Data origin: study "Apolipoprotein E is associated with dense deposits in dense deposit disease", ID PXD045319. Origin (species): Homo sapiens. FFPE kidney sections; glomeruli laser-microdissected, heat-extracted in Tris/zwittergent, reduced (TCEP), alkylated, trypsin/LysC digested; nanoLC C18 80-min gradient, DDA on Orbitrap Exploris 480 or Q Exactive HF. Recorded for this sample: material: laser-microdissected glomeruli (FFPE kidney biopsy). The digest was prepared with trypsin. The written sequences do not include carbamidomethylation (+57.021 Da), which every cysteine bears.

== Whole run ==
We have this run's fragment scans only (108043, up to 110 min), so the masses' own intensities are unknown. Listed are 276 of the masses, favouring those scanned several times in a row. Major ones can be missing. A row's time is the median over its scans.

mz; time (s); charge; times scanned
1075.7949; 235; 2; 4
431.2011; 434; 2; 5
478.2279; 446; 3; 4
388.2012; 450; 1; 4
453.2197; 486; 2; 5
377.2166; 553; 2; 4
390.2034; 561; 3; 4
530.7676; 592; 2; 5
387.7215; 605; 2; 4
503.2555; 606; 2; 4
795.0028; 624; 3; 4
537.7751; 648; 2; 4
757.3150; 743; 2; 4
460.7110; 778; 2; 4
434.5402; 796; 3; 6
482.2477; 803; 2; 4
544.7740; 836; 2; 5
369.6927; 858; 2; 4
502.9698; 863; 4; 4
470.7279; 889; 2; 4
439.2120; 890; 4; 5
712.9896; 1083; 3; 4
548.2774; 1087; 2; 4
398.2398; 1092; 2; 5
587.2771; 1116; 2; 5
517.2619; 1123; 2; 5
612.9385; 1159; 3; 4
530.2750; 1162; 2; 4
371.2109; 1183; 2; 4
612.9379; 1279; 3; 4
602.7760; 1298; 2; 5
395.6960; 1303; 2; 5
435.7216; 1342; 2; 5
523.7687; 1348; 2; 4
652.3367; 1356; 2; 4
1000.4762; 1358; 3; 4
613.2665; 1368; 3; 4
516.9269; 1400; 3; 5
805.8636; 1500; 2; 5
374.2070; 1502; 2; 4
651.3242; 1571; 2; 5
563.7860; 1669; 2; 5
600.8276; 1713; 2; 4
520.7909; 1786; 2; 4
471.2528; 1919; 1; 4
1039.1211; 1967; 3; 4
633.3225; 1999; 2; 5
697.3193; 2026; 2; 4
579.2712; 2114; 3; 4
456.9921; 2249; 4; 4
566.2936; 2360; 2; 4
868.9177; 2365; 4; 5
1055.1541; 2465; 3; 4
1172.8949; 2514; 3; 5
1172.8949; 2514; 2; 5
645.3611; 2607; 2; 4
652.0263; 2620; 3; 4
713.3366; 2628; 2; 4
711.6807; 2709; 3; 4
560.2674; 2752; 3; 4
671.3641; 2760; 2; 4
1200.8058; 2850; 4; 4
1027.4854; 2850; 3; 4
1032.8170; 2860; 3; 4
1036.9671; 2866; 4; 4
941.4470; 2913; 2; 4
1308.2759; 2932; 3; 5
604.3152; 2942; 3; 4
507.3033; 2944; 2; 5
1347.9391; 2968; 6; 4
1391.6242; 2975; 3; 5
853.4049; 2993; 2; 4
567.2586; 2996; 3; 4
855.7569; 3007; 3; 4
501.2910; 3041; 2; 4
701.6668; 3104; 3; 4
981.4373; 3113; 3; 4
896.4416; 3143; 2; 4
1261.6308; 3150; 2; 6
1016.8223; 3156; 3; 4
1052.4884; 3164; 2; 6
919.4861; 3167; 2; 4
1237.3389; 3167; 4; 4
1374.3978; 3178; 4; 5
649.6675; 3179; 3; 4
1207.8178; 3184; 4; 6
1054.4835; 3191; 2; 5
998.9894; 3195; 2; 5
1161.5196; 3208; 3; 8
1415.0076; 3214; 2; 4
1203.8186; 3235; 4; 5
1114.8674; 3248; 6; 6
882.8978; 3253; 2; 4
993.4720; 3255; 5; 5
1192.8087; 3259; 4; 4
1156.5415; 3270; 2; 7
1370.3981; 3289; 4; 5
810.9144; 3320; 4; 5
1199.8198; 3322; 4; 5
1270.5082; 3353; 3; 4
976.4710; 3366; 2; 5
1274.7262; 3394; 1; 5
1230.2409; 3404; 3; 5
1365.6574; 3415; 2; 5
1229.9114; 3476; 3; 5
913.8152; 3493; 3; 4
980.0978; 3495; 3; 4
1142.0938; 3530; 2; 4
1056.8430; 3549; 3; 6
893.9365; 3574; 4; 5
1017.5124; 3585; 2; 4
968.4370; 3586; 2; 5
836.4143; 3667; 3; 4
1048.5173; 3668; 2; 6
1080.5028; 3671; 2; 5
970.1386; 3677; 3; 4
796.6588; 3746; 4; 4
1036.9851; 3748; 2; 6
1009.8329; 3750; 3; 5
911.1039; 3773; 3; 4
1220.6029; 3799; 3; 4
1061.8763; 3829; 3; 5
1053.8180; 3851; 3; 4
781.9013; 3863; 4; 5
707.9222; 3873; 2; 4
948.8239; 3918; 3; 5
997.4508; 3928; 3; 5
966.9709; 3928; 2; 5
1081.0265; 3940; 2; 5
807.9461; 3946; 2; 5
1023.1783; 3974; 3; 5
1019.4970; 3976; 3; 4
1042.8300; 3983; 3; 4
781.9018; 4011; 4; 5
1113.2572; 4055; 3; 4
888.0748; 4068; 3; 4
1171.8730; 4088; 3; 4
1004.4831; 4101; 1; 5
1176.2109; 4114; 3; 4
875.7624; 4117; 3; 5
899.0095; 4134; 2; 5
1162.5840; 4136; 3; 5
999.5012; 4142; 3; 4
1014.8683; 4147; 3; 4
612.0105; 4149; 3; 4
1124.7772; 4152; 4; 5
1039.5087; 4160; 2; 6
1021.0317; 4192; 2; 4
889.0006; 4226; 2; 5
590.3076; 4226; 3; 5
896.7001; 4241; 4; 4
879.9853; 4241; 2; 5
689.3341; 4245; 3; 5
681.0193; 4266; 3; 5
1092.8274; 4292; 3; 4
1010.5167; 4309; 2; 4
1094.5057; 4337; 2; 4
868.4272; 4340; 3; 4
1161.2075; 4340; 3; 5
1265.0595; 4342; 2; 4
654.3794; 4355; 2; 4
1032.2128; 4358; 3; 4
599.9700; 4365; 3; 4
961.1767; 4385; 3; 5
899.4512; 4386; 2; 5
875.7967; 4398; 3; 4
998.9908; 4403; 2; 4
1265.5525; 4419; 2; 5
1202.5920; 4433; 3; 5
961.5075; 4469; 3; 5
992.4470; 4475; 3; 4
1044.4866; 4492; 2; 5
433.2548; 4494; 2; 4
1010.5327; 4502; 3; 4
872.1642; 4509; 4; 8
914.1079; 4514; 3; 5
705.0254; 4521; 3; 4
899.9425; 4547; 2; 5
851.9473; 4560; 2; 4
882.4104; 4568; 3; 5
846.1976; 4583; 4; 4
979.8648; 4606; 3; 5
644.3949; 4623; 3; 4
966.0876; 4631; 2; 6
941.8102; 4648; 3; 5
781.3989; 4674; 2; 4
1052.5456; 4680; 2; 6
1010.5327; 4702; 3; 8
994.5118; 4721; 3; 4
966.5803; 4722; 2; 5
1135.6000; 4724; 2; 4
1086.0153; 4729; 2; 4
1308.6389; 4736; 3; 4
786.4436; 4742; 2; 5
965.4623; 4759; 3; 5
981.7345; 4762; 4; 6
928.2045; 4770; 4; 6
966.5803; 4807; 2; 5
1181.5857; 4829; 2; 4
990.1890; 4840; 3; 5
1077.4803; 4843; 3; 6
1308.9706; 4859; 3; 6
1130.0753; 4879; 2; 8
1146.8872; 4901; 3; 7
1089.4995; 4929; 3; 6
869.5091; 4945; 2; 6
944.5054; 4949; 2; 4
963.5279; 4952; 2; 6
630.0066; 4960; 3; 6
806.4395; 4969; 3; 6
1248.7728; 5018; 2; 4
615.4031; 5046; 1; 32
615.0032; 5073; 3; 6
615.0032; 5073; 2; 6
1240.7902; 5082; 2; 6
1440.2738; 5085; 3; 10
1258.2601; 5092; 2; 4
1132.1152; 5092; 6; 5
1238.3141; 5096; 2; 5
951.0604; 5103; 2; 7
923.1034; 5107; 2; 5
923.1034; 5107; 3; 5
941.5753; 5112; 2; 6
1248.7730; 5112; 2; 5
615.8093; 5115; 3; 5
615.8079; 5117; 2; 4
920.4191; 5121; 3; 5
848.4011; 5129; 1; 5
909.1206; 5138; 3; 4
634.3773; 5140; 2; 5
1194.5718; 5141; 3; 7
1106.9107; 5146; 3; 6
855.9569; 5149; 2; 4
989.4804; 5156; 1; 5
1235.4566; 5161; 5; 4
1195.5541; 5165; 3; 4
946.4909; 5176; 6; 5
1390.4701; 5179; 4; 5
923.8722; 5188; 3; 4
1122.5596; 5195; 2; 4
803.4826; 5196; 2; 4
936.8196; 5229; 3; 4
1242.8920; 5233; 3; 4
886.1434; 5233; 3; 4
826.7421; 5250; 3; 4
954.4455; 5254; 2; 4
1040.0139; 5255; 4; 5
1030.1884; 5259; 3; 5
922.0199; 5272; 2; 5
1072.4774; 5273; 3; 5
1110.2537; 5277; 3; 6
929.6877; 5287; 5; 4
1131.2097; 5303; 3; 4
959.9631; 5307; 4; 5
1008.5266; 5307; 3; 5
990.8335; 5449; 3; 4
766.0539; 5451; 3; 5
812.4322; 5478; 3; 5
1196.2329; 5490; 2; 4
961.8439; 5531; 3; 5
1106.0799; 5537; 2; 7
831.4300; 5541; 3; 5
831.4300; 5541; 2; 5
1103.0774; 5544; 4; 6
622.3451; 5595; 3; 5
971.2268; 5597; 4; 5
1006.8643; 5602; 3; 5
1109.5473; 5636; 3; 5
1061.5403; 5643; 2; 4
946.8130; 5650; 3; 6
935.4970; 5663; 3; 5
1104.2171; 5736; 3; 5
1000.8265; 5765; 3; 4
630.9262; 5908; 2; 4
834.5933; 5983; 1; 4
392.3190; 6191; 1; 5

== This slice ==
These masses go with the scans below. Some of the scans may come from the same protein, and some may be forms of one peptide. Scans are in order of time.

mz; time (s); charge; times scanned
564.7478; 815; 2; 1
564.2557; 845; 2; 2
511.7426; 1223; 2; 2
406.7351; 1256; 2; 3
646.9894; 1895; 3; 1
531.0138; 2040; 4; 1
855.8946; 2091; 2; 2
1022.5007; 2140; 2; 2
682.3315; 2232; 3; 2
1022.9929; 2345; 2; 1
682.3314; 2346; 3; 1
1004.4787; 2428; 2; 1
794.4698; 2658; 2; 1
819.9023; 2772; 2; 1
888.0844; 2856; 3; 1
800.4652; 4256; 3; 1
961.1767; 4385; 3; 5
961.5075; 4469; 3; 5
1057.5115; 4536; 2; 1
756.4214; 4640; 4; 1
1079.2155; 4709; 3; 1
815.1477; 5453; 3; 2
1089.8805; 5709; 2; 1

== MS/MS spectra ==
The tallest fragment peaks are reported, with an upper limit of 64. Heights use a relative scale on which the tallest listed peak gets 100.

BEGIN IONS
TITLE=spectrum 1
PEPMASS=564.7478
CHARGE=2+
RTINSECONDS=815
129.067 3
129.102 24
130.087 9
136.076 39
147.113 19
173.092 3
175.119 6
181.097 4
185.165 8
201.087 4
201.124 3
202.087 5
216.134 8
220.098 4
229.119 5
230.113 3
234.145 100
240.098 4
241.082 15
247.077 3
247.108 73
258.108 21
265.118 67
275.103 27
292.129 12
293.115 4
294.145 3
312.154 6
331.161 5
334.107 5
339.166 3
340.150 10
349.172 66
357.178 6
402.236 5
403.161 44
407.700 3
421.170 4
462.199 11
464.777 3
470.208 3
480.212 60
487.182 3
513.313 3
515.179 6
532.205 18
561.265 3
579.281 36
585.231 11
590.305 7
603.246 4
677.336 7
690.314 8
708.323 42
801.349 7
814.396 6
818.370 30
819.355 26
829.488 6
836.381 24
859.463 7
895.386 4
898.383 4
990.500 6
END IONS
What each peak is: {"y1-H2O": 129.102, "y1-NH3": 130.087, "immonium Y": 136.076, "y1": 147.113, "EV-CO internal": 201.124, "y2-H2O": 216.134, "EV internal": 229.119, "QE-CO internal": 230.113, "y2": 234.145, "QE-H2O internal": 240.098, "QE internal": 258.108, "a2": 265.118, "b2-H2O": 275.103, "YQ internal": 292.129, "b2": 293.115, "y3-H2O": 331.161, "MN[Deamidated]S internal": 334.107, "QEV-H2O internal": 339.166, "y3": 349.172, "QEV internal": 357.178, "b3-H2O": 403.161, "b3": 421.170, "y4-H2O": 462.199, "y4": 480.212, "b4-H2O": 532.205, "y5-H2O": 561.265, "y5": 579.281, "y6-H2O": 690.314, "y6": 708.323, "y7-H2O": 818.370, "y7-NH3": 819.355, "y7": 836.381}
Interpretation: EYQEVMN[Deamidated]SK (0.99)
Protein: Keratin, type II cuticular Hb6 (KRT86, O43790) (or a close relative), a common contaminant

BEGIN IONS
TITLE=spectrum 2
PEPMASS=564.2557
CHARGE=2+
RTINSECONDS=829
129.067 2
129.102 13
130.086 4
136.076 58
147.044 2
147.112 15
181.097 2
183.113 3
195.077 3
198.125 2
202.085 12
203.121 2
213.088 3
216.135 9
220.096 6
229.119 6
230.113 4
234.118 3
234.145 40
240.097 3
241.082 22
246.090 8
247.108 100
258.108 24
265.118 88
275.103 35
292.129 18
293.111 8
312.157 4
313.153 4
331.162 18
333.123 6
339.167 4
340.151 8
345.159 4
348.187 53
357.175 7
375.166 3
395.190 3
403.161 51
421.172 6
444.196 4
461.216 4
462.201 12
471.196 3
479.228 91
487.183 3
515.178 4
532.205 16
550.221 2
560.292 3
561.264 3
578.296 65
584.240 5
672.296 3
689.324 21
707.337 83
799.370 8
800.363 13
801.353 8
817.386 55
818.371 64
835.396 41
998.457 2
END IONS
Relative to scan 1, the neutral mass is about 0.98 Da lighter. Shared peaks include scan 1's b2, b3, y1 and y2. Shifted by that mass: that scan's y3 to 348.187, y4 to 479.228, y5 to 578.296, y6 to 707.337, y7 to 835.396.
What each peak is: {"y1-H2O": 129.102, "y1-NH3": 130.086, "immonium Y": 136.076, "y1": 147.112, "y2-H2O": 216.135, "EV internal": 229.119, "QE-CO internal": 230.113, "y2": 234.145, "QE-H2O internal": 240.097, "MN internal": 246.090, "QE internal": 258.108, "a2": 265.118, "b2-H2O": 275.103, "YQ internal": 292.129, "b2": 293.111, "y3-NH3": 331.162, "MNS internal": 333.123, "QEV-H2O internal": 339.167, "VMN internal": 345.159, "y3": 348.187, "QEV internal": 357.175, "b3-H2O": 403.161, "b3": 421.172, "y4-H2O": 461.216, "y4-NH3": 462.201, "y4": 479.228, "b4-H2O": 532.205, "y5-H2O": 560.292, "y5-NH3": 561.264, "y5": 578.296, "y6-H2O": 689.324, "y6": 707.337, "y7-H2O": 817.386, "y7-NH3": 818.371, "y7": 835.396, "y8": 998.457}
Interpretation: EYQEVMNSK (0.99)
Protein: Keratin, type II cuticular Hb6 (KRT86, O43790) (or a close relative), a common contaminant

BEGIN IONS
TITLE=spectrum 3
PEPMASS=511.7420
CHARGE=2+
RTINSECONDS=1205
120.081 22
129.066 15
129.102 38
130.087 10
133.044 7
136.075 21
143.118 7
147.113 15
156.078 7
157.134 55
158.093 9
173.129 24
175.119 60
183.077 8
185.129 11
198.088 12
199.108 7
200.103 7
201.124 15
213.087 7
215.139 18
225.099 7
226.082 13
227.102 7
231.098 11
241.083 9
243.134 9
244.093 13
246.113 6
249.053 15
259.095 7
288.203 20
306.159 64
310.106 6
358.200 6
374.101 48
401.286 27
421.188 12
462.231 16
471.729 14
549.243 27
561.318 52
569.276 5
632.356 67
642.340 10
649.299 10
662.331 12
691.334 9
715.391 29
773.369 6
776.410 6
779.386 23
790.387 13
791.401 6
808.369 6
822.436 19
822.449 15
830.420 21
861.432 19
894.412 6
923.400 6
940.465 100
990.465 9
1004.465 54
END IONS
What each peak is: {"immonium C(cam)": 133.044, "y1-NH3": 158.093, "y1": 175.119, "b2-H2O": 226.082, "b2": 244.093, "y2": 288.203, "b3-NH3": 374.101, "y3": 401.286, "y4": 561.318, "y5": 632.356, "y6-CH4SO": 715.391, "y6": 779.386, "y7-CH4SO": 830.420, "y7": 894.412}
Interpretation: QDM[Oxidation]ACLIR (0.99)
Protein: Keratin, type II cuticular Hb6 (KRT86, O43790) (or a close relative), a common contaminant

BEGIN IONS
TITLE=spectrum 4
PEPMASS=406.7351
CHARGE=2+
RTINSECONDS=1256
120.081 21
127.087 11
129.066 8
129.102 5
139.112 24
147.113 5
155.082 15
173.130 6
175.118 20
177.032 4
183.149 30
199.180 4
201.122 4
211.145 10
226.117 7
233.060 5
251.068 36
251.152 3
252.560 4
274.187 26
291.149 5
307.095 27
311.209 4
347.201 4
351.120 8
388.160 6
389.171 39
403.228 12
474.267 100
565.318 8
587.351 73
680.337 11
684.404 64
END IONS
What each peak is: {"GP-CO internal": 127.087, "b2": 129.066, "GP internal": 155.082, "y1": 175.118, "PL-CO internal": 183.149, "PL internal": 211.145, "b3": 226.117, "y2": 274.187, "y3": 403.228, "y4": 474.267, "y5": 587.351, "y6": 684.404}
Interpretation: AGPLAEVR (0.99)
Protein: Dendrin (DDN, O94850)

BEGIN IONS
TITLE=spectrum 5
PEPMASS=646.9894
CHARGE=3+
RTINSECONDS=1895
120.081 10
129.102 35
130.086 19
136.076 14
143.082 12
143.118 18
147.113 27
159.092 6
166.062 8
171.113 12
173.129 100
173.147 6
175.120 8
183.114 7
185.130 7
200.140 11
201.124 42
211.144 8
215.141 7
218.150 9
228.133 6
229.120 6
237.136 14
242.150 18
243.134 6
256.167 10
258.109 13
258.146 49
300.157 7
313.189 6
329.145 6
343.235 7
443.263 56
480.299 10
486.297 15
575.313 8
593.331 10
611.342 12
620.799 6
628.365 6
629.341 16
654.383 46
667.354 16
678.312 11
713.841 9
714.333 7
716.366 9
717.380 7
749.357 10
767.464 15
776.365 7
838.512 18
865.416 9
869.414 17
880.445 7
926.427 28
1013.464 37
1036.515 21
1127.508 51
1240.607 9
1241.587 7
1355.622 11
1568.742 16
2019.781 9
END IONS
What each peak is: {"y1-H2O": 129.102, "y1-NH3": 130.086, "AA internal": 143.082, "LG-CO internal": 143.118, "y1": 147.113, "LG internal": 171.113, "a2": 173.129, "b2-H2O": 183.114, "LA internal": 185.130, "y2-H2O": 200.140, "b2": 201.124, "y2": 218.150, "LN internal": 228.133, "DL internal": 229.120, "GLA internal": 242.150, "LAA internal": 256.167, "AAD internal": 258.109, "b3": 258.146, "ADL internal": 300.157, "GLAA internal": 313.189, "AAAD internal": 329.145, "y4": 443.263, "y12++": 620.799, "y6": 667.354, "y13++": 678.312, "y14++": 713.841, "y15++": 749.357, "y16-NH3++": 776.365, "y8": 869.414, "y9": 926.427, "y10": 1013.464, "y11": 1127.508, "y12": 1240.607, "y13": 1355.622, "y16": 1568.742}
Interpretation: SLGLAAADLNSGSDSHPQAK (0.99)
Protein: Dendrin (DDN, O94850)

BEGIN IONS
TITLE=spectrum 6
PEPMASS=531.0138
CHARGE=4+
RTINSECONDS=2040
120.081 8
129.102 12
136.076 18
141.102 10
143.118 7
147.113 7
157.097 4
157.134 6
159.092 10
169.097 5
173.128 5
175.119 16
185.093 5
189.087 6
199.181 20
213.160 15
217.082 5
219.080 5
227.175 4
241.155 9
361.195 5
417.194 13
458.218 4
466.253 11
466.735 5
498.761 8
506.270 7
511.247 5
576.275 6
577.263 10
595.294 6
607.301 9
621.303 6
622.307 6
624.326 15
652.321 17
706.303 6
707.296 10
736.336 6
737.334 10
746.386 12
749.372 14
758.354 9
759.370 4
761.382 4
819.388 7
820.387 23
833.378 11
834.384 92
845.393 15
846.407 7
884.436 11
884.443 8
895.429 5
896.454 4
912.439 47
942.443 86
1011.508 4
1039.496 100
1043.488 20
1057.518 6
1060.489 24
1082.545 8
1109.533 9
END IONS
What each peak is: {"immonium Y": 136.076, "AP-CO internal": 141.102, "PS-CO internal": 157.097, "immonium W": 159.092, "AP internal": 169.097, "y1": 175.119, "PS internal": 185.093, "b3": 458.218, "y4": 466.253, "y9-H2O++": 511.247, "y5": 595.294, "a5": 624.326, "b5": 652.321, "b6": 749.372, "y6": 758.354, "b14-H2O++": 819.388, "y7": 845.393, "a7": 884.443, "b7": 912.439, "y8": 942.443, "b8": 1011.508, "y9": 1039.496, "b9": 1082.545}
Interpretation: WDRPPPYVAPPSYEGPHR (0.99)
Protein: Dendrin (DDN, O94850)

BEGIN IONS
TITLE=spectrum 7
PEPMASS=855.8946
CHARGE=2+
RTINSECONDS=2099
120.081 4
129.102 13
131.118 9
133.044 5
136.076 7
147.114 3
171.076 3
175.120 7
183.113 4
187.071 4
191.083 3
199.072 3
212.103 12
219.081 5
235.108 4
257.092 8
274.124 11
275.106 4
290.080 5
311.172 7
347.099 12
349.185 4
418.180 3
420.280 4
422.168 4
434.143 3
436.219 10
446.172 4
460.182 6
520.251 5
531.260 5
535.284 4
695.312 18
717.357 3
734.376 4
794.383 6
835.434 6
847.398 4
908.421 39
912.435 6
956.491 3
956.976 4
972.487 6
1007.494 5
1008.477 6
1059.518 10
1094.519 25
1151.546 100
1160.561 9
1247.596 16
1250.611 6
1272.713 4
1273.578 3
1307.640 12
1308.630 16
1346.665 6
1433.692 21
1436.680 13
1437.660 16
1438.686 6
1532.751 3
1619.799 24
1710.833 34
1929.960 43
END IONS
What each peak is: {"immonium C(cam)": 133.044, "y1": 175.120, "EG internal": 187.071, "b2": 274.124, "CE internal": 290.080, "CEG internal": 347.099, "y3": 349.185, "y4": 436.219, "CEGV internal": 446.172, "b4": 460.182, "y5": 535.284, "y6": 695.312, "y7": 794.383, "y8": 908.421, "y9": 1007.494, "y10": 1094.519, "y11": 1151.546, "y12": 1250.611, "y13": 1307.640, "y14": 1436.680}
Interpretation: LCEGVGSVNVCVSSSR selected as M+1 (0.70)
Protein: Keratin, type II cuticular Hb6 (KRT86, O43790) (or a close relative), a common contaminant, if the peptide is right

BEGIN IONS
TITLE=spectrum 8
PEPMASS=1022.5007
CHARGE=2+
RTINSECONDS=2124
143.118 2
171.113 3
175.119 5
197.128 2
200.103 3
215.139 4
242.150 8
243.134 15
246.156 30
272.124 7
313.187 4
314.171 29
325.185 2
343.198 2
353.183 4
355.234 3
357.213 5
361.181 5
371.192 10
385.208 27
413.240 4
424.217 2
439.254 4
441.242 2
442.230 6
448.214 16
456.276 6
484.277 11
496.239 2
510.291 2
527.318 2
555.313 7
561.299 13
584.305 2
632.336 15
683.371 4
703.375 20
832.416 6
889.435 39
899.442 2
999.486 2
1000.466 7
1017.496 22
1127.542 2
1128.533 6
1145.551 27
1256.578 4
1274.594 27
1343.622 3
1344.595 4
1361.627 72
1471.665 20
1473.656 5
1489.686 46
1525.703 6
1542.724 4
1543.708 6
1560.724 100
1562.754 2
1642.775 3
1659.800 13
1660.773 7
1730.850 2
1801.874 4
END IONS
What each peak is: {"AV-CO internal": 143.118, "AV internal": 171.113, "y1": 175.119, "AQ internal": 200.103, "a2": 215.139, "AAV internal": 242.150, "b2": 243.134, "y2": 246.156, "EAA internal": 272.124, "AAVA internal": 313.187, "b3": 314.171, "AALS internal": 343.198, "a4": 357.213, "y3": 361.181, "EAAV internal": 371.192, "b4": 385.208, "y4": 448.214, "b5": 484.277, "a6": 527.318, "b6": 555.313, "y5": 561.299, "y6": 632.336, "b7": 683.371, "y7": 703.375, "y8": 832.416, "y9": 889.435, "b9": 899.442, "y10-H2O": 999.486, "y10-NH3": 1000.466, "y10": 1017.496, "y11-H2O": 1127.542, "y11-NH3": 1128.533, "y11": 1145.551, "y12-H2O": 1256.578, "y12": 1274.594, "y13-H2O": 1343.622, "y13-NH3": 1344.595, "y13": 1361.627, "y14-H2O": 1471.665, "y14": 1489.686, "y15-H2O": 1542.724, "y15-NH3": 1543.708, "y15": 1560.724, "y16-NH3": 1642.775, "y16": 1659.800, "y18": 1801.874}
Interpretation: LEAAVAQSEQQGEAALSDAR (0.99)
Protein: Keratin, type II cuticular Hb6 (KRT86, O43790) (or a close relative), a common contaminant

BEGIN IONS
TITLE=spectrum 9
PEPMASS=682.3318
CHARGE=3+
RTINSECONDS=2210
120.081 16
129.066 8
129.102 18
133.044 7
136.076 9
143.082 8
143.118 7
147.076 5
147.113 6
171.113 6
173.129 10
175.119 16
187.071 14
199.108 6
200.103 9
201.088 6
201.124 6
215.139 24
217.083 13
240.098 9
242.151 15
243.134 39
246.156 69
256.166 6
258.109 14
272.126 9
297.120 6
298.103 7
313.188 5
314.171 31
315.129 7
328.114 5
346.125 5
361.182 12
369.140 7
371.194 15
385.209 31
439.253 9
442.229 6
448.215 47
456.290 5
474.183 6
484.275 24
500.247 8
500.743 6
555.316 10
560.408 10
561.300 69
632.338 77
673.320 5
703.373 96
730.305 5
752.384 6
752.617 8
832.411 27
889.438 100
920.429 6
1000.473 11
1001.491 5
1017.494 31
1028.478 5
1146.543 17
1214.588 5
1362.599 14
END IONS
Relative to scan 8, the neutral mass is about 0.99 Da heavier. The peaks in common include scan 8's y3, y4, y5, y6, y7, y8, y9 and y10. Moved by the same mass: that scan's y11 to 1146.543, y13 to 1362.599.
What each peak is: {"AA internal": 143.082, "AV-CO internal": 143.118, "AV internal": 171.113, "LS-CO internal": 173.129, "y1": 175.119, "GE internal": 187.071, "AQ internal": 200.103, "EA internal": 201.088, "LS internal": 201.124, "a2": 215.139, "SE internal": 217.083, "AAV internal": 242.151, "b2": 243.134, "y2": 246.156, "AAL internal": 256.166, "Q[Deamidated]Q internal": 258.109, "EAA internal": 272.126, "AAVA internal": 313.188, "b3": 314.171, "Q[Deamidated]QG internal": 315.129, "SEQ[Deamidated]-H2O internal": 328.114, "SEQ[Deamidated] internal": 346.125, "y3": 361.182, "EAAV internal": 371.194, "b4": 385.209, "y4": 448.215, "QSEQ[Deamidated] internal": 474.183, "b5": 484.275, "y10-H2O++": 500.247, "y10-NH3++": 500.743, "b6": 555.316, "y5": 561.300, "y6": 632.338, "y7": 703.373, "b8-H2O": 752.384, "y8": 832.411, "y9": 889.438, "y10-NH3": 1000.473, "y10": 1017.494, "b10": 1028.478, "y11": 1146.543, "y13": 1362.599}
Interpretation: LEAAVAQSEQ[Deamidated]QGEAALSDAR (0.95)
Protein: Keratin, type II cuticular Hb6 (KRT86, O43790) (or a close relative), a common contaminant

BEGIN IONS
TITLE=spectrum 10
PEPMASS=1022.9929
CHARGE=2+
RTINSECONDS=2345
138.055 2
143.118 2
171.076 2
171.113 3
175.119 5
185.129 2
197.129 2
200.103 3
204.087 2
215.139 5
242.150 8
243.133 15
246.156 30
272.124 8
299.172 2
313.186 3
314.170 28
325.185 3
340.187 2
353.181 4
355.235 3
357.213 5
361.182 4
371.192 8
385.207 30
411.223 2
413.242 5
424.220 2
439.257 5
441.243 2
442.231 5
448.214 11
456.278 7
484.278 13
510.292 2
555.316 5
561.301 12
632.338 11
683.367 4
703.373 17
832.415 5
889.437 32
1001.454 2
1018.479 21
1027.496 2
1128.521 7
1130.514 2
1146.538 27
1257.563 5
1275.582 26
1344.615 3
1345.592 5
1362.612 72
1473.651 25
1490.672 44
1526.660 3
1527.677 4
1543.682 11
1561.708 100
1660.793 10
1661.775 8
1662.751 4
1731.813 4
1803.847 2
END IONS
Same neutral mass as scan 9, at another charge, but 2 min later. A modification may sit on another residue here, which would move the fragments between the two sites. Recurring here: that scan's y4, y5, y6, y7, y8, y9, y11 and y13.
What each peak is: {"AV-CO internal": 143.118, "AV internal": 171.113, "y1": 175.119, "AL internal": 185.129, "AQ internal": 200.103, "a2": 215.139, "AAV internal": 242.150, "b2": 243.133, "y2": 246.156, "EAA internal": 272.124, "VAQ internal": 299.172, "AAVA internal": 313.186, "b3": 314.170, "a4": 357.213, "y3": 361.182, "EAAV internal": 371.192, "b4": 385.207, "y4": 448.214, "a5": 456.278, "b5": 484.278, "b6": 555.316, "y5": 561.301, "y6": 632.338, "b7": 683.367, "y7": 703.373, "y8": 832.415, "y9": 889.437, "y10-NH3": 1001.454, "y10": 1018.479, "b10": 1027.496, "y11-H2O": 1128.521, "y11": 1146.538, "y12-H2O": 1257.563, "y12": 1275.582, "y13-H2O": 1344.615, "y13-NH3": 1345.592, "y13": 1362.612, "y14-NH3": 1473.651, "y14": 1490.672, "y15": 1561.708, "y17": 1731.813}
Interpretation: LEAAVAQSEQQ[Deamidated]GEAALSDAR (0.99)
Protein: Keratin, type II cuticular Hb6 (KRT86, O43790) (or a close relative), a common contaminant

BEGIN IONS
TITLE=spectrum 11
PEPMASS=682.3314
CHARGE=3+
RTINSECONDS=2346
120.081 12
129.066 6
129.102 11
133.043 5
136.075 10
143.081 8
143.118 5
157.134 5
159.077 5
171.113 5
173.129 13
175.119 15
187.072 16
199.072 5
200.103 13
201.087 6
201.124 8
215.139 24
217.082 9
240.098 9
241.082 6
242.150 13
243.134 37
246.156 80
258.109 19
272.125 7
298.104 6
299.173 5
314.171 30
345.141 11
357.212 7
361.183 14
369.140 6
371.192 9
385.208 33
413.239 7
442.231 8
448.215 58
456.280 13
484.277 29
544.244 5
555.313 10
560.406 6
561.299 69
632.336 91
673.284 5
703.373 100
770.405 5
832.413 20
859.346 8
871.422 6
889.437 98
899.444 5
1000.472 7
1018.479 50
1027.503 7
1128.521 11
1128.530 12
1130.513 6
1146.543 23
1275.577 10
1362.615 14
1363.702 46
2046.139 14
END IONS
The same neutral mass as scan 10, in a different charge state and at about the same time. The peaks in common include that scan's y6, y7, y8, y9, y10, y11, y12 and y13.
What each peak is: {"AA internal": 143.081, "AV-CO internal": 143.118, "Q[Deamidated]G-CO internal": 159.077, "AV internal": 171.113, "LS-CO internal": 173.129, "y1": 175.119, "Q[Deamidated]G internal": 187.072, "SE-H2O internal": 199.072, "AQ internal": 200.103, "EA internal": 201.087, "LS internal": 201.124, "a2": 215.139, "SE internal": 217.082, "EQ-H2O internal": 240.098, "AAV internal": 242.150, "b2": 243.134, "y2": 246.156, "EQ internal": 258.109, "EAA internal": 272.125, "VAQ internal": 299.173, "b3": 314.171, "QSE internal": 345.141, "a4": 357.212, "y3": 361.183, "EAAV internal": 371.192, "b4": 385.208, "y4": 448.215, "a5": 456.280, "b5": 484.277, "b6": 555.313, "y5": 561.299, "y6": 632.336, "y7": 703.373, "b8": 770.405, "y8": 832.413, "y9-H2O": 871.422, "y9": 889.437, "b9": 899.444, "y10-H2O": 1000.472, "y10": 1018.479, "b10": 1027.503, "y11-H2O": 1128.530, "y11": 1146.543, "y12": 1275.577, "y13": 1362.615}
Interpretation: LEAAVAQSEQQ[Deamidated]GEAALSDAR (0.99)
Protein: Keratin, type II cuticular Hb6 (KRT86, O43790) (or a close relative), a common contaminant

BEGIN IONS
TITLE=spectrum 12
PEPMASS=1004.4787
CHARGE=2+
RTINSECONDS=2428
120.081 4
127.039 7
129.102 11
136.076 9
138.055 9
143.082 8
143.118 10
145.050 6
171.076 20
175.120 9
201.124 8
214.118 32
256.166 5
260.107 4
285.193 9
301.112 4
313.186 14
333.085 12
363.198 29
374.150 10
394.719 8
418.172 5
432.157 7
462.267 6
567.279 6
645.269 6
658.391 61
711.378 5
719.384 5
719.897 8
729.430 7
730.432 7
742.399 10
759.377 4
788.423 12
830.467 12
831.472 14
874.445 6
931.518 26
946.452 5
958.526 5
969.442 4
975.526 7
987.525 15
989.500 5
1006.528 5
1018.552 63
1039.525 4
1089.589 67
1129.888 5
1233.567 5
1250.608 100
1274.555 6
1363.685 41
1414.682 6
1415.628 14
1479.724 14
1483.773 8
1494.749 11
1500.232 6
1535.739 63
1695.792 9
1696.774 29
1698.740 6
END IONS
What each peak is: none
Interpretation: not identified

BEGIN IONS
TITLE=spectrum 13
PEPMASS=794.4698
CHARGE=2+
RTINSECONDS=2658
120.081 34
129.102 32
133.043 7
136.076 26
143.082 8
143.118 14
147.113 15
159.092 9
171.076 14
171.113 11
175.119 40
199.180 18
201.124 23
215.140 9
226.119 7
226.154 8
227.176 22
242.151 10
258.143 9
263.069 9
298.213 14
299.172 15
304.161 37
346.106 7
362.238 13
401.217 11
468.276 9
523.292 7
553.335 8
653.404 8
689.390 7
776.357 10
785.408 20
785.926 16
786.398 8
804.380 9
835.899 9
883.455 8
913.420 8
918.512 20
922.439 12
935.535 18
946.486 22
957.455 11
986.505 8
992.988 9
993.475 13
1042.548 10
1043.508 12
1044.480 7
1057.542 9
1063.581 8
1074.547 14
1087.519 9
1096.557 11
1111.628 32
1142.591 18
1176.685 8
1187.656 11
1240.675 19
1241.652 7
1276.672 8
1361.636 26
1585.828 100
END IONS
What each peak is: {"a2": 143.118, "b2": 171.113, "y1": 175.119, "LAG internal": 242.151, "b3": 299.172, "y2": 304.161, "y3": 401.217, "y8++": 468.276, "b6-NH3": 523.292, "y10++": 553.335, "b7": 653.404, "y8-NH3": 918.512, "y8": 935.535, "y11": 1176.685}
Interpretation: VAQLAGLPAPLRPER (0.99)
Protein: Dendrin (DDN, O94850)

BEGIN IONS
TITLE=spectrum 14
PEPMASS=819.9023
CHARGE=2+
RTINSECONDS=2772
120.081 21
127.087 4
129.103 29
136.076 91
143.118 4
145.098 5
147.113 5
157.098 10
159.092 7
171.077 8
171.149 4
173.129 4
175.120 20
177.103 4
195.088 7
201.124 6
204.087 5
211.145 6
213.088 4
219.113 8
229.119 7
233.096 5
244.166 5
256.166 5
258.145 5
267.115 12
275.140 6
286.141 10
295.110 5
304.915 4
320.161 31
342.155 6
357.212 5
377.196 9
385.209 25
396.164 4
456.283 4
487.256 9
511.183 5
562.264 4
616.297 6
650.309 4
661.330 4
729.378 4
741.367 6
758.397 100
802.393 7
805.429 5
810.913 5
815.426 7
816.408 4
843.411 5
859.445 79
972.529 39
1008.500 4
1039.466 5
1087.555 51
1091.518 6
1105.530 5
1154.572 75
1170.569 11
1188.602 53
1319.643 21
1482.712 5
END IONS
What each peak is: {"a2": 129.103, "immonium Y": 136.076, "b2": 157.098, "y1": 175.120, "DI-CO internal": 201.124, "DI internal": 229.119, "MT internal": 233.096, "YM-CO internal": 267.115, "YM internal": 295.110, "b3": 320.161, "y3": 377.196, "YMTD internal": 511.183, "y7-NH3": 741.367, "y7": 758.397, "y8": 859.445, "y9": 972.529, "y10": 1087.555, "y11": 1188.602, "y12": 1319.643, "y13": 1482.712}
Interpretation: GVYMTDITPQGVAMR (0.99)
Protein: Na(+)/H(+) exchange regulatory cofactor NHE-RF3 (PDZK1, Q5T2W1) (or a close relative)

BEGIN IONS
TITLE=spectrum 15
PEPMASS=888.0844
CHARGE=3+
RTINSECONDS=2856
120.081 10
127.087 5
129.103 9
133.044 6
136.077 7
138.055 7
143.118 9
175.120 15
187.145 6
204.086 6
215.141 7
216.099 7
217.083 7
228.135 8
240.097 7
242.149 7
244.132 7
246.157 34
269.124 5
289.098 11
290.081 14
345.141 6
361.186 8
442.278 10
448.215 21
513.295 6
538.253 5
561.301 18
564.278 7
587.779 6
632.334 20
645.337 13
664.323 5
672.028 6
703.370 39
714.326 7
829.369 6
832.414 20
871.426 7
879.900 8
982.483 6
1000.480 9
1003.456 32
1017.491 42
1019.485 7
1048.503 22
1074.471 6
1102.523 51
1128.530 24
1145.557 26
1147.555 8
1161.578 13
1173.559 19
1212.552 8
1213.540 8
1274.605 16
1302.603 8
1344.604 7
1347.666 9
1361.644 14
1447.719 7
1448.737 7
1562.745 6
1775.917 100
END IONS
Relative to scan 9, this peptide measures about 617.26 Da heavier. Shared peaks include scan 9's y2, y3, y4, y5, y6, y7, y8 and y10.
What each peak is: {"a1": 133.044, "y1": 175.120, "y4-NH3++": 216.099, "SE internal": 217.083, "AAV internal": 242.149, "y2": 246.157, "b2": 290.081, "QSE internal": 345.141, "y3": 361.186, "y4": 448.215, "y5": 561.301, "y11-H2O++": 564.278, "y6": 632.334, "y7": 703.370, "b6-H2O": 714.326, "y8": 832.414, "y9-H2O": 871.426, "y10-NH3": 1000.480, "b9": 1003.456, "y10": 1017.491, "b10": 1102.523, "y11-NH3": 1128.530, "y11": 1145.557, "b11": 1173.559, "y12": 1274.605, "y13-NH3": 1344.604, "y13": 1361.644}
Interpretation: CQ[Deamidated]NSKLEAAVAQSEQQGEAALSDAR (0.65); else CQN[Deamidated]SKLEAAVAQSEQQGEAALSDAR (0.30)
Localization is not certain.
Protein: Keratin, type II cuticular Hb6 (KRT86, O43790) (or a close relative), a common contaminant

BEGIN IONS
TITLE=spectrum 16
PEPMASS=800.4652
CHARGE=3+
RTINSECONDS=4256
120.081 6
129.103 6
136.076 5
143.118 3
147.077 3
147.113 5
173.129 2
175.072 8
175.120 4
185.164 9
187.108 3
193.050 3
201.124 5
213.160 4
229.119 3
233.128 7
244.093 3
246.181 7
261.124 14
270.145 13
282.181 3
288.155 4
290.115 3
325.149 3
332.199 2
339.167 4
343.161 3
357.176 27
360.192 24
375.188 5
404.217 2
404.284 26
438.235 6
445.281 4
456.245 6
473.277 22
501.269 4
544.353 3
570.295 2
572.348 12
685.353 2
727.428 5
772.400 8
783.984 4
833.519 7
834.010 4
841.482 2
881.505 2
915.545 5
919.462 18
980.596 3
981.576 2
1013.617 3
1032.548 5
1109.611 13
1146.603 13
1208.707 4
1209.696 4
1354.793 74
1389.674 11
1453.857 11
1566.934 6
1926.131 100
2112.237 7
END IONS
What each peak is: {"y1-H2O": 129.103, "immonium Y": 136.076, "a2": 147.077, "y1": 147.113, "SL-CO internal": 173.129, "b2": 175.072, "VI-CO internal": 185.164, "SV internal": 187.108, "SL internal": 201.124, "VI internal": 213.160, "EV internal": 229.119, "PY-CO internal": 233.128, "y2": 246.181, "PY internal": 261.124, "b3-H2O": 270.145, "b3": 288.155, "b4-H2O": 357.176, "VPY internal": 360.192, "b4": 375.188, "b5-H2O": 456.245, "PYVI internal": 473.277, "PYVIV internal": 572.348, "y13++": 727.428, "y14++": 783.984, "y15++": 833.519, "y12": 1354.793, "y13": 1453.857, "y14": 1566.934, "b18": 1926.131, "y19": 2112.237}
Interpretation: SSLSVPYVIVPLK[Methyl]TGLQEVEVK (0.20); else SSLSVPYVIVPLKTGLQE[Methyl]VEVK (0.05); else SSLSVPYVIVPLKTGLQEVE[Methyl]VK (0.05)
Localization is not certain.
Protein: Complement C3 (C3, P01024), if the peptide is right

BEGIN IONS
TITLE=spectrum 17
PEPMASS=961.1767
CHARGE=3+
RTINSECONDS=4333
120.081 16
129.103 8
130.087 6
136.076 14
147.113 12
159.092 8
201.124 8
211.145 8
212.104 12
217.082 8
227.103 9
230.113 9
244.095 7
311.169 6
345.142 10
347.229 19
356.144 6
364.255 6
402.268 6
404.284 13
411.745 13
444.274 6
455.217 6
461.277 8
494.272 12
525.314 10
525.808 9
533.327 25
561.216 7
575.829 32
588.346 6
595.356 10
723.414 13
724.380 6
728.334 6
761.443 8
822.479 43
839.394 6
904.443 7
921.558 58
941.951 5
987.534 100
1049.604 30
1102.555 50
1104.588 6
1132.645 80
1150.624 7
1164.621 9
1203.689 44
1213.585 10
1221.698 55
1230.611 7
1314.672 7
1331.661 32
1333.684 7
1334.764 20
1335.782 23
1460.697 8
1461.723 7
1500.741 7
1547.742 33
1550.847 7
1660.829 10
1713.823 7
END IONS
What each peak is: {"y1-H2O": 129.103, "y1-NH3": 130.087, "y1": 147.113, "LS internal": 201.124, "PL internal": 211.145, "QT-H2O internal": 212.104, "SE internal": 217.082, "PE internal": 227.103, "QT internal": 230.113, "DQ internal": 244.095, "TQD internal": 345.142, "y3": 347.229, "PEE internal": 356.144, "b7++": 411.745, "b8++": 461.277, "y9++": 494.272, "b9++": 525.314, "y5": 533.327, "b10++": 575.829, "b5": 595.356, "b6": 723.414, "y7": 761.443, "b7": 822.479, "b8": 921.558, "y9": 987.534, "b9": 1049.604, "y10": 1102.555, "b10-H2O": 1132.645, "b11-H2O": 1203.689, "y11-NH3": 1213.585, "b11": 1221.698, "y11": 1230.611, "y24++": 1314.672, "y12": 1331.661, "b12": 1334.764, "y13": 1460.697, "y14": 1547.742, "b14": 1550.847, "y15": 1660.829, "y16-H2O": 1713.823}
Interpretation: RPLIDQVVQTALSETQDPEEVSVTVK (0.99)
Protein: Clathrin heavy chain 1 (CLTC, Q00610)

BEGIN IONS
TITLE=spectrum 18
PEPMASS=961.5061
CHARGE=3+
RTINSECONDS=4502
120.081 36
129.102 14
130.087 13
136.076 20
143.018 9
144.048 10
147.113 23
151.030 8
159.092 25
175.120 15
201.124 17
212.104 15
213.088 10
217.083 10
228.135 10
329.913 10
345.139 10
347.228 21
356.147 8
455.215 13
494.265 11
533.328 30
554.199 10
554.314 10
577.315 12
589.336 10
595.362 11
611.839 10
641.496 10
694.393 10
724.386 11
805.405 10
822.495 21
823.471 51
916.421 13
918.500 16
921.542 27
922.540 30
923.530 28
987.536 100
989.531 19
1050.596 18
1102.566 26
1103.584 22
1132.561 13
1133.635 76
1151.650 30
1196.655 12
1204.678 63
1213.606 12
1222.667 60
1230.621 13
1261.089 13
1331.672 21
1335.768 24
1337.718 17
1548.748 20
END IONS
Against scan 17, the neutral mass is about 0.99 Da heavier. Recurring here: that scan's y1, y3, y5, y9, y9++, y10, y11 and y12. Shifted by that mass: scan 17's b6 to 724.386, b7 to 823.471, b8 to 922.540, b9 to 1050.596, b11 to 1222.667.
What each peak is: {"y1-H2O": 129.102, "y1-NH3": 130.087, "y1": 147.113, "b3-H2O++": 175.120, "LS internal": 201.124, "DP internal": 213.088, "SE internal": 217.083, "VQ internal": 228.135, "TQD internal": 345.139, "y3": 347.228, "PEE internal": 356.147, "PEEV internal": 455.215, "y9++": 494.265, "y5": 533.328, "b5": 595.362, "b11++": 611.839, "b6": 724.386, "b7": 823.471, "b8": 922.540, "y9": 987.536, "b9": 1050.596, "y10": 1102.566, "b10-H2O": 1133.635, "b10": 1151.650, "b11-H2O": 1204.678, "y11-NH3": 1213.606, "b11": 1222.667, "y11": 1230.621, "y12": 1331.672, "b12": 1335.768}
Interpretation: RPLIDQ[Deamidated]VVQTALSETQDPEEVSVTVK (0.95)
Protein: Clathrin heavy chain 1 (CLTC, Q00610)

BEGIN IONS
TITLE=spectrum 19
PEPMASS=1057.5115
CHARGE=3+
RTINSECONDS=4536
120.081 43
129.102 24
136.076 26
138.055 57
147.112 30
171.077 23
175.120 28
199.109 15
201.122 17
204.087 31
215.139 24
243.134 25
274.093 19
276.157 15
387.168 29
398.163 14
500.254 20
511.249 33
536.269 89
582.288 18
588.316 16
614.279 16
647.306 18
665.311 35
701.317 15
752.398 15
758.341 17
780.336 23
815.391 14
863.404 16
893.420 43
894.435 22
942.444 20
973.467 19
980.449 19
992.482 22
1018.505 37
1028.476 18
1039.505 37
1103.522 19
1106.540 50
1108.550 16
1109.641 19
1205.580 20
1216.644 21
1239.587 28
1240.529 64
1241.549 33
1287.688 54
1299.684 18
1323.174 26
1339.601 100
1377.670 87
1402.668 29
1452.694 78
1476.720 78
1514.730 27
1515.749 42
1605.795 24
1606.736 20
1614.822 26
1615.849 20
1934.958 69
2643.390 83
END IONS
What each peak is: {"y1-H2O": 129.102, "immonium Y": 136.076, "y1": 147.112, "LE-CO internal": 215.139, "LE internal": 243.134, "y2": 276.157, "b5": 398.163, "b6": 511.249, "y4": 536.269, "b7": 582.288, "y5-H2O": 647.306, "y5": 665.311, "b9": 752.398, "y6": 780.336, "y7": 893.420, "y8": 992.482, "y9": 1106.540, "b13": 1240.529, "b14": 1339.601, "y12": 1377.670, "b15": 1452.694, "y13": 1476.720, "y14": 1605.795}
Interpretation: GGPADLAGLEDEDVIIEVN[Deamidated]GVNVLDEPYEK (0.95)
Protein: Na(+)/H(+) exchange regulatory cofactor NHE-RF3 (PDZK1, Q5T2W1) (or a close relative)

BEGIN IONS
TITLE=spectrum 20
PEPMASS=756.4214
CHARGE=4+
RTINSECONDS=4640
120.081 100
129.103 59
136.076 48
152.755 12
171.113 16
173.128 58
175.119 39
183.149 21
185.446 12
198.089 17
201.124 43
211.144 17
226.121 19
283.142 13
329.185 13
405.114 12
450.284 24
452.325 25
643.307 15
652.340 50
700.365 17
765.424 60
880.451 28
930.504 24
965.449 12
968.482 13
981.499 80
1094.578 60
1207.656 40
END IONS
What each peak is: {"immonium F": 120.081, "immonium Y": 136.076, "GL internal": 171.113, "a2": 173.128, "y1": 175.119, "PI-CO internal": 183.149, "b2": 201.124, "PI internal": 211.144, "PQ internal": 226.121, "PQG internal": 283.142, "b3": 329.185, "y3": 450.284, "LKPI internal": 452.325, "y5": 652.340, "y6": 765.424, "y7": 880.451, "y8": 981.499, "y9": 1094.578, "y10": 1207.656}
Interpretation: SLQSVGLKPIIPQGSYFLITDISDFKR (0.90)
Protein: Kynurenine--oxoglutarate transaminase 1 (KYAT1, Q16773)

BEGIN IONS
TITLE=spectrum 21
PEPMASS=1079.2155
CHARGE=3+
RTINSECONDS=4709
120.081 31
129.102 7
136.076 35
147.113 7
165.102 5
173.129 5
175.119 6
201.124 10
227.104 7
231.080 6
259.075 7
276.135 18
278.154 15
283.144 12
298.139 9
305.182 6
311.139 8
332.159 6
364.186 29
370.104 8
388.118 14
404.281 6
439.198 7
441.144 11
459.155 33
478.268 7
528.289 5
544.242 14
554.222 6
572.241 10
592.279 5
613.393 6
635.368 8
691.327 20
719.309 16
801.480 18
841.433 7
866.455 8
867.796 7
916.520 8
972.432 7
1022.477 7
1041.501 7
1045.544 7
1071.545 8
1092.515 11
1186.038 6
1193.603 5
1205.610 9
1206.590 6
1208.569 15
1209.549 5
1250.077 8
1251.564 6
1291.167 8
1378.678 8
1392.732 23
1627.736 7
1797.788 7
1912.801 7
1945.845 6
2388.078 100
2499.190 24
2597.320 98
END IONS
What each peak is: {"immonium F": 120.081, "y1-H2O": 129.102, "immonium Y": 136.076, "y1": 147.113, "a2": 173.129, "b2": 201.124, "y3": 305.182, "PSF internal": 332.159, "b3": 364.186, "YFQ internal": 439.198, "PPSFY internal": 592.279, "y9": 801.480, "y17-NH3++": 866.455, "y10": 916.520, "y11": 1045.544, "y23-NH3++": 1193.603, "b21-NH3++": 1209.549, "y14": 1392.732, "y25": 2597.320}
Interpretation: SIYFQPPSFYVSAQDLPHIEN[Deamidated]GGVAVLTGK (0.90)
Protein: Apoptosis-inducing factor 1, mitochondrial (AIFM1, O95831)

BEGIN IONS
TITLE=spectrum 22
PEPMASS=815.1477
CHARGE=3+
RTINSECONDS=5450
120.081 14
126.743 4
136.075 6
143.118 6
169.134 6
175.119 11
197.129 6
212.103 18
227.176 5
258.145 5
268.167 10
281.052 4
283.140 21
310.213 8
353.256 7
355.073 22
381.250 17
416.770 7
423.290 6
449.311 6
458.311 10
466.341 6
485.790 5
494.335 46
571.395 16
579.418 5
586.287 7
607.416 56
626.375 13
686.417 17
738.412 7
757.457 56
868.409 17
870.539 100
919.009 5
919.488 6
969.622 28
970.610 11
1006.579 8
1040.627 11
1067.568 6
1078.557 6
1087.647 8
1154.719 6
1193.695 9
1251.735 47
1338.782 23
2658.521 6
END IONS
What each peak is: {"PV-CO internal": 169.134, "y1": 175.119, "PV internal": 197.129, "PN internal": 212.103, "II internal": 227.176, "b3": 268.167, "PNA internal": 283.140, "PVI internal": 310.213, "a4": 353.256, "b4": 381.250, "y4": 458.311, "a5": 466.341, "b5": 494.335, "y5": 571.395, "PQSSVS internal": 586.287, "b6": 607.416, "y12++": 626.375, "y6": 686.417, "y7": 757.457, "y8": 870.539, "y18++": 919.009, "y9": 969.622, "b10": 1006.579, "y10": 1040.627, "b11-H2O": 1087.647, "y12": 1251.735, "y13": 1338.782}
Interpretation: APVIIIPQSSVSPNAVIADLGLIR (0.99)
Protein: Intermembrane lipid transfer protein VPS13C (VPS13C, Q709C8)

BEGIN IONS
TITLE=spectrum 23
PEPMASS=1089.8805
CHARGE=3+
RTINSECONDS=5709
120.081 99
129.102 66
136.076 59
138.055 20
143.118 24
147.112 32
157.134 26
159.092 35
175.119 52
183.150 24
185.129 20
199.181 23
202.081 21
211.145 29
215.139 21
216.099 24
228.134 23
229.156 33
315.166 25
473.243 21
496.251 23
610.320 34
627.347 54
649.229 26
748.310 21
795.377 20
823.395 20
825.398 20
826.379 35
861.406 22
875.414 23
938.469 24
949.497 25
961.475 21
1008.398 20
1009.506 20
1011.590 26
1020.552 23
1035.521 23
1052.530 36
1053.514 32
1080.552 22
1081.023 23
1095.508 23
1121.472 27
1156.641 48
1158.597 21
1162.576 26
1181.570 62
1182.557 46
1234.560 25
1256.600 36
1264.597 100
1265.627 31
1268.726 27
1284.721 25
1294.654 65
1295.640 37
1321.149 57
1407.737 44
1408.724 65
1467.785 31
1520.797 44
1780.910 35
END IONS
What each peak is: {"immonium F": 120.081, "a2": 157.134, "y1": 175.119, "b2": 185.129, "SNI internal": 315.166, "VMQ[Deamidated]L internal": 473.243, "b5-H2O": 496.251, "b6-NH3": 610.320, "b6": 627.347, "PFCDE internal": 649.229, "y7": 825.398, "y8": 938.469, "y9": 1052.530, "y18-H2O++": 1053.514, "y10": 1181.570, "y21++": 1264.597, "y11": 1294.654, "y22++": 1321.149, "y12": 1407.737, "y13": 1520.797, "y15": 1780.910}
Interpretation: ALQSNIIPFCDEVMQ[Deamidated]LLLENLGNENVHR (0.65); else ALQSNIIPFCDEVMQLLLEN[Deamidated]LGNENVHR (0.10)
Localization is not certain.
Protein: Importin subunit beta-1 (KPNB1, Q14974), if the peptide is right

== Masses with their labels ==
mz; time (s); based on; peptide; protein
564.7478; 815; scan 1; EYQEVMN[Deamidated]SK; KRT86 (or a close relative), a contaminant
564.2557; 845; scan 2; EYQEVMNSK; KRT86 (or a close relative), a contaminant
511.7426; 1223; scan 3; QDM[Oxidation]ACLIR; KRT86 (or a close relative), a contaminant
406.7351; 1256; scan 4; AGPLAEVR; DDN
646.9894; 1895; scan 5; SLGLAAADLNSGSDSHPQAK; DDN
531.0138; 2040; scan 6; WDRPPPYVAPPSYEGPHR; DDN
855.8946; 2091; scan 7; LCEGVGSVNVCVSSSR selected as M+1 (uncertain); KRT86 (or a close relative), a contaminant, if the peptide is right
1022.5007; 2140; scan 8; LEAAVAQSEQQGEAALSDAR; KRT86 (or a close relative), a contaminant
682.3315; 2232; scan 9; LEAAVAQSEQ[Deamidated]QGEAALSDAR; KRT86 (or a close relative), a contaminant
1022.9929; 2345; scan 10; LEAAVAQSEQQ[Deamidated]GEAALSDAR; KRT86 (or a close relative), a contaminant
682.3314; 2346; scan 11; LEAAVAQSEQQ[Deamidated]GEAALSDAR; KRT86 (or a close relative), a contaminant
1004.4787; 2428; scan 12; no label; -
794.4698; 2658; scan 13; VAQLAGLPAPLRPER; DDN
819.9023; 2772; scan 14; GVYMTDITPQGVAMR; PDZK1 (or a close relative)
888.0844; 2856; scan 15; CQ[Deamidated]NSKLEAAVAQSEQQGEAALSDAR (site uncertain); KRT86 (or a close relative), a contaminant
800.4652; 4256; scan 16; SSLSVPYVIVPLK[Methyl]TGLQEVEVK (only a guess); C3, if the peptide is right
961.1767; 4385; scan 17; RPLIDQVVQTALSETQDPEEVSVTVK; CLTC
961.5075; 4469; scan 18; RPLIDQ[Deamidated]VVQTALSETQDPEEVSVTVK; CLTC
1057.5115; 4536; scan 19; GGPADLAGLEDEDVIIEVN[Deamidated]GVNVLDEPYEK; PDZK1 (or a close relative)
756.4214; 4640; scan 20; SLQSVGLKPIIPQGSYFLITDISDFKR; KYAT1
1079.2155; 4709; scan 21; SIYFQPPSFYVSAQDLPHIEN[Deamidated]GGVAVLTGK; AIFM1
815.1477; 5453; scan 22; APVIIIPQSSVSPNAVIADLGLIR; VPS13C
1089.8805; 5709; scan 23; ALQSNIIPFCDEVMQ[Deamidated]LLLENLGNENVHR (uncertain); KPNB1, if the peptide is right

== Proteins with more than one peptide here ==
- Scans 1, 2, 3, 8, 9, 10, 11 and 15: 4 peptides of Keratin, type II cuticular Hb6 (KRT86, O43790), a common contaminant. These scans cover residues 341-365 and 380-396 of its 486 residues. Each could also come from a close relative. Scan 7 may belong here too.
- Scans 4, 5, 6 and 13: 4 peptides of Dendrin (DDN, O94850). These scans cover residues 99-106, 153-167, 221-238 and 317-336 of its 711 residues.
- Scans 14 and 19: 2 peptides of Na(+)/H(+) exchange regulatory cofactor NHE-RF3 (PDZK1, Q5T2W1). These scans cover residues 157-171 and 409-438 of its 519 residues. Each could also come from a close relative.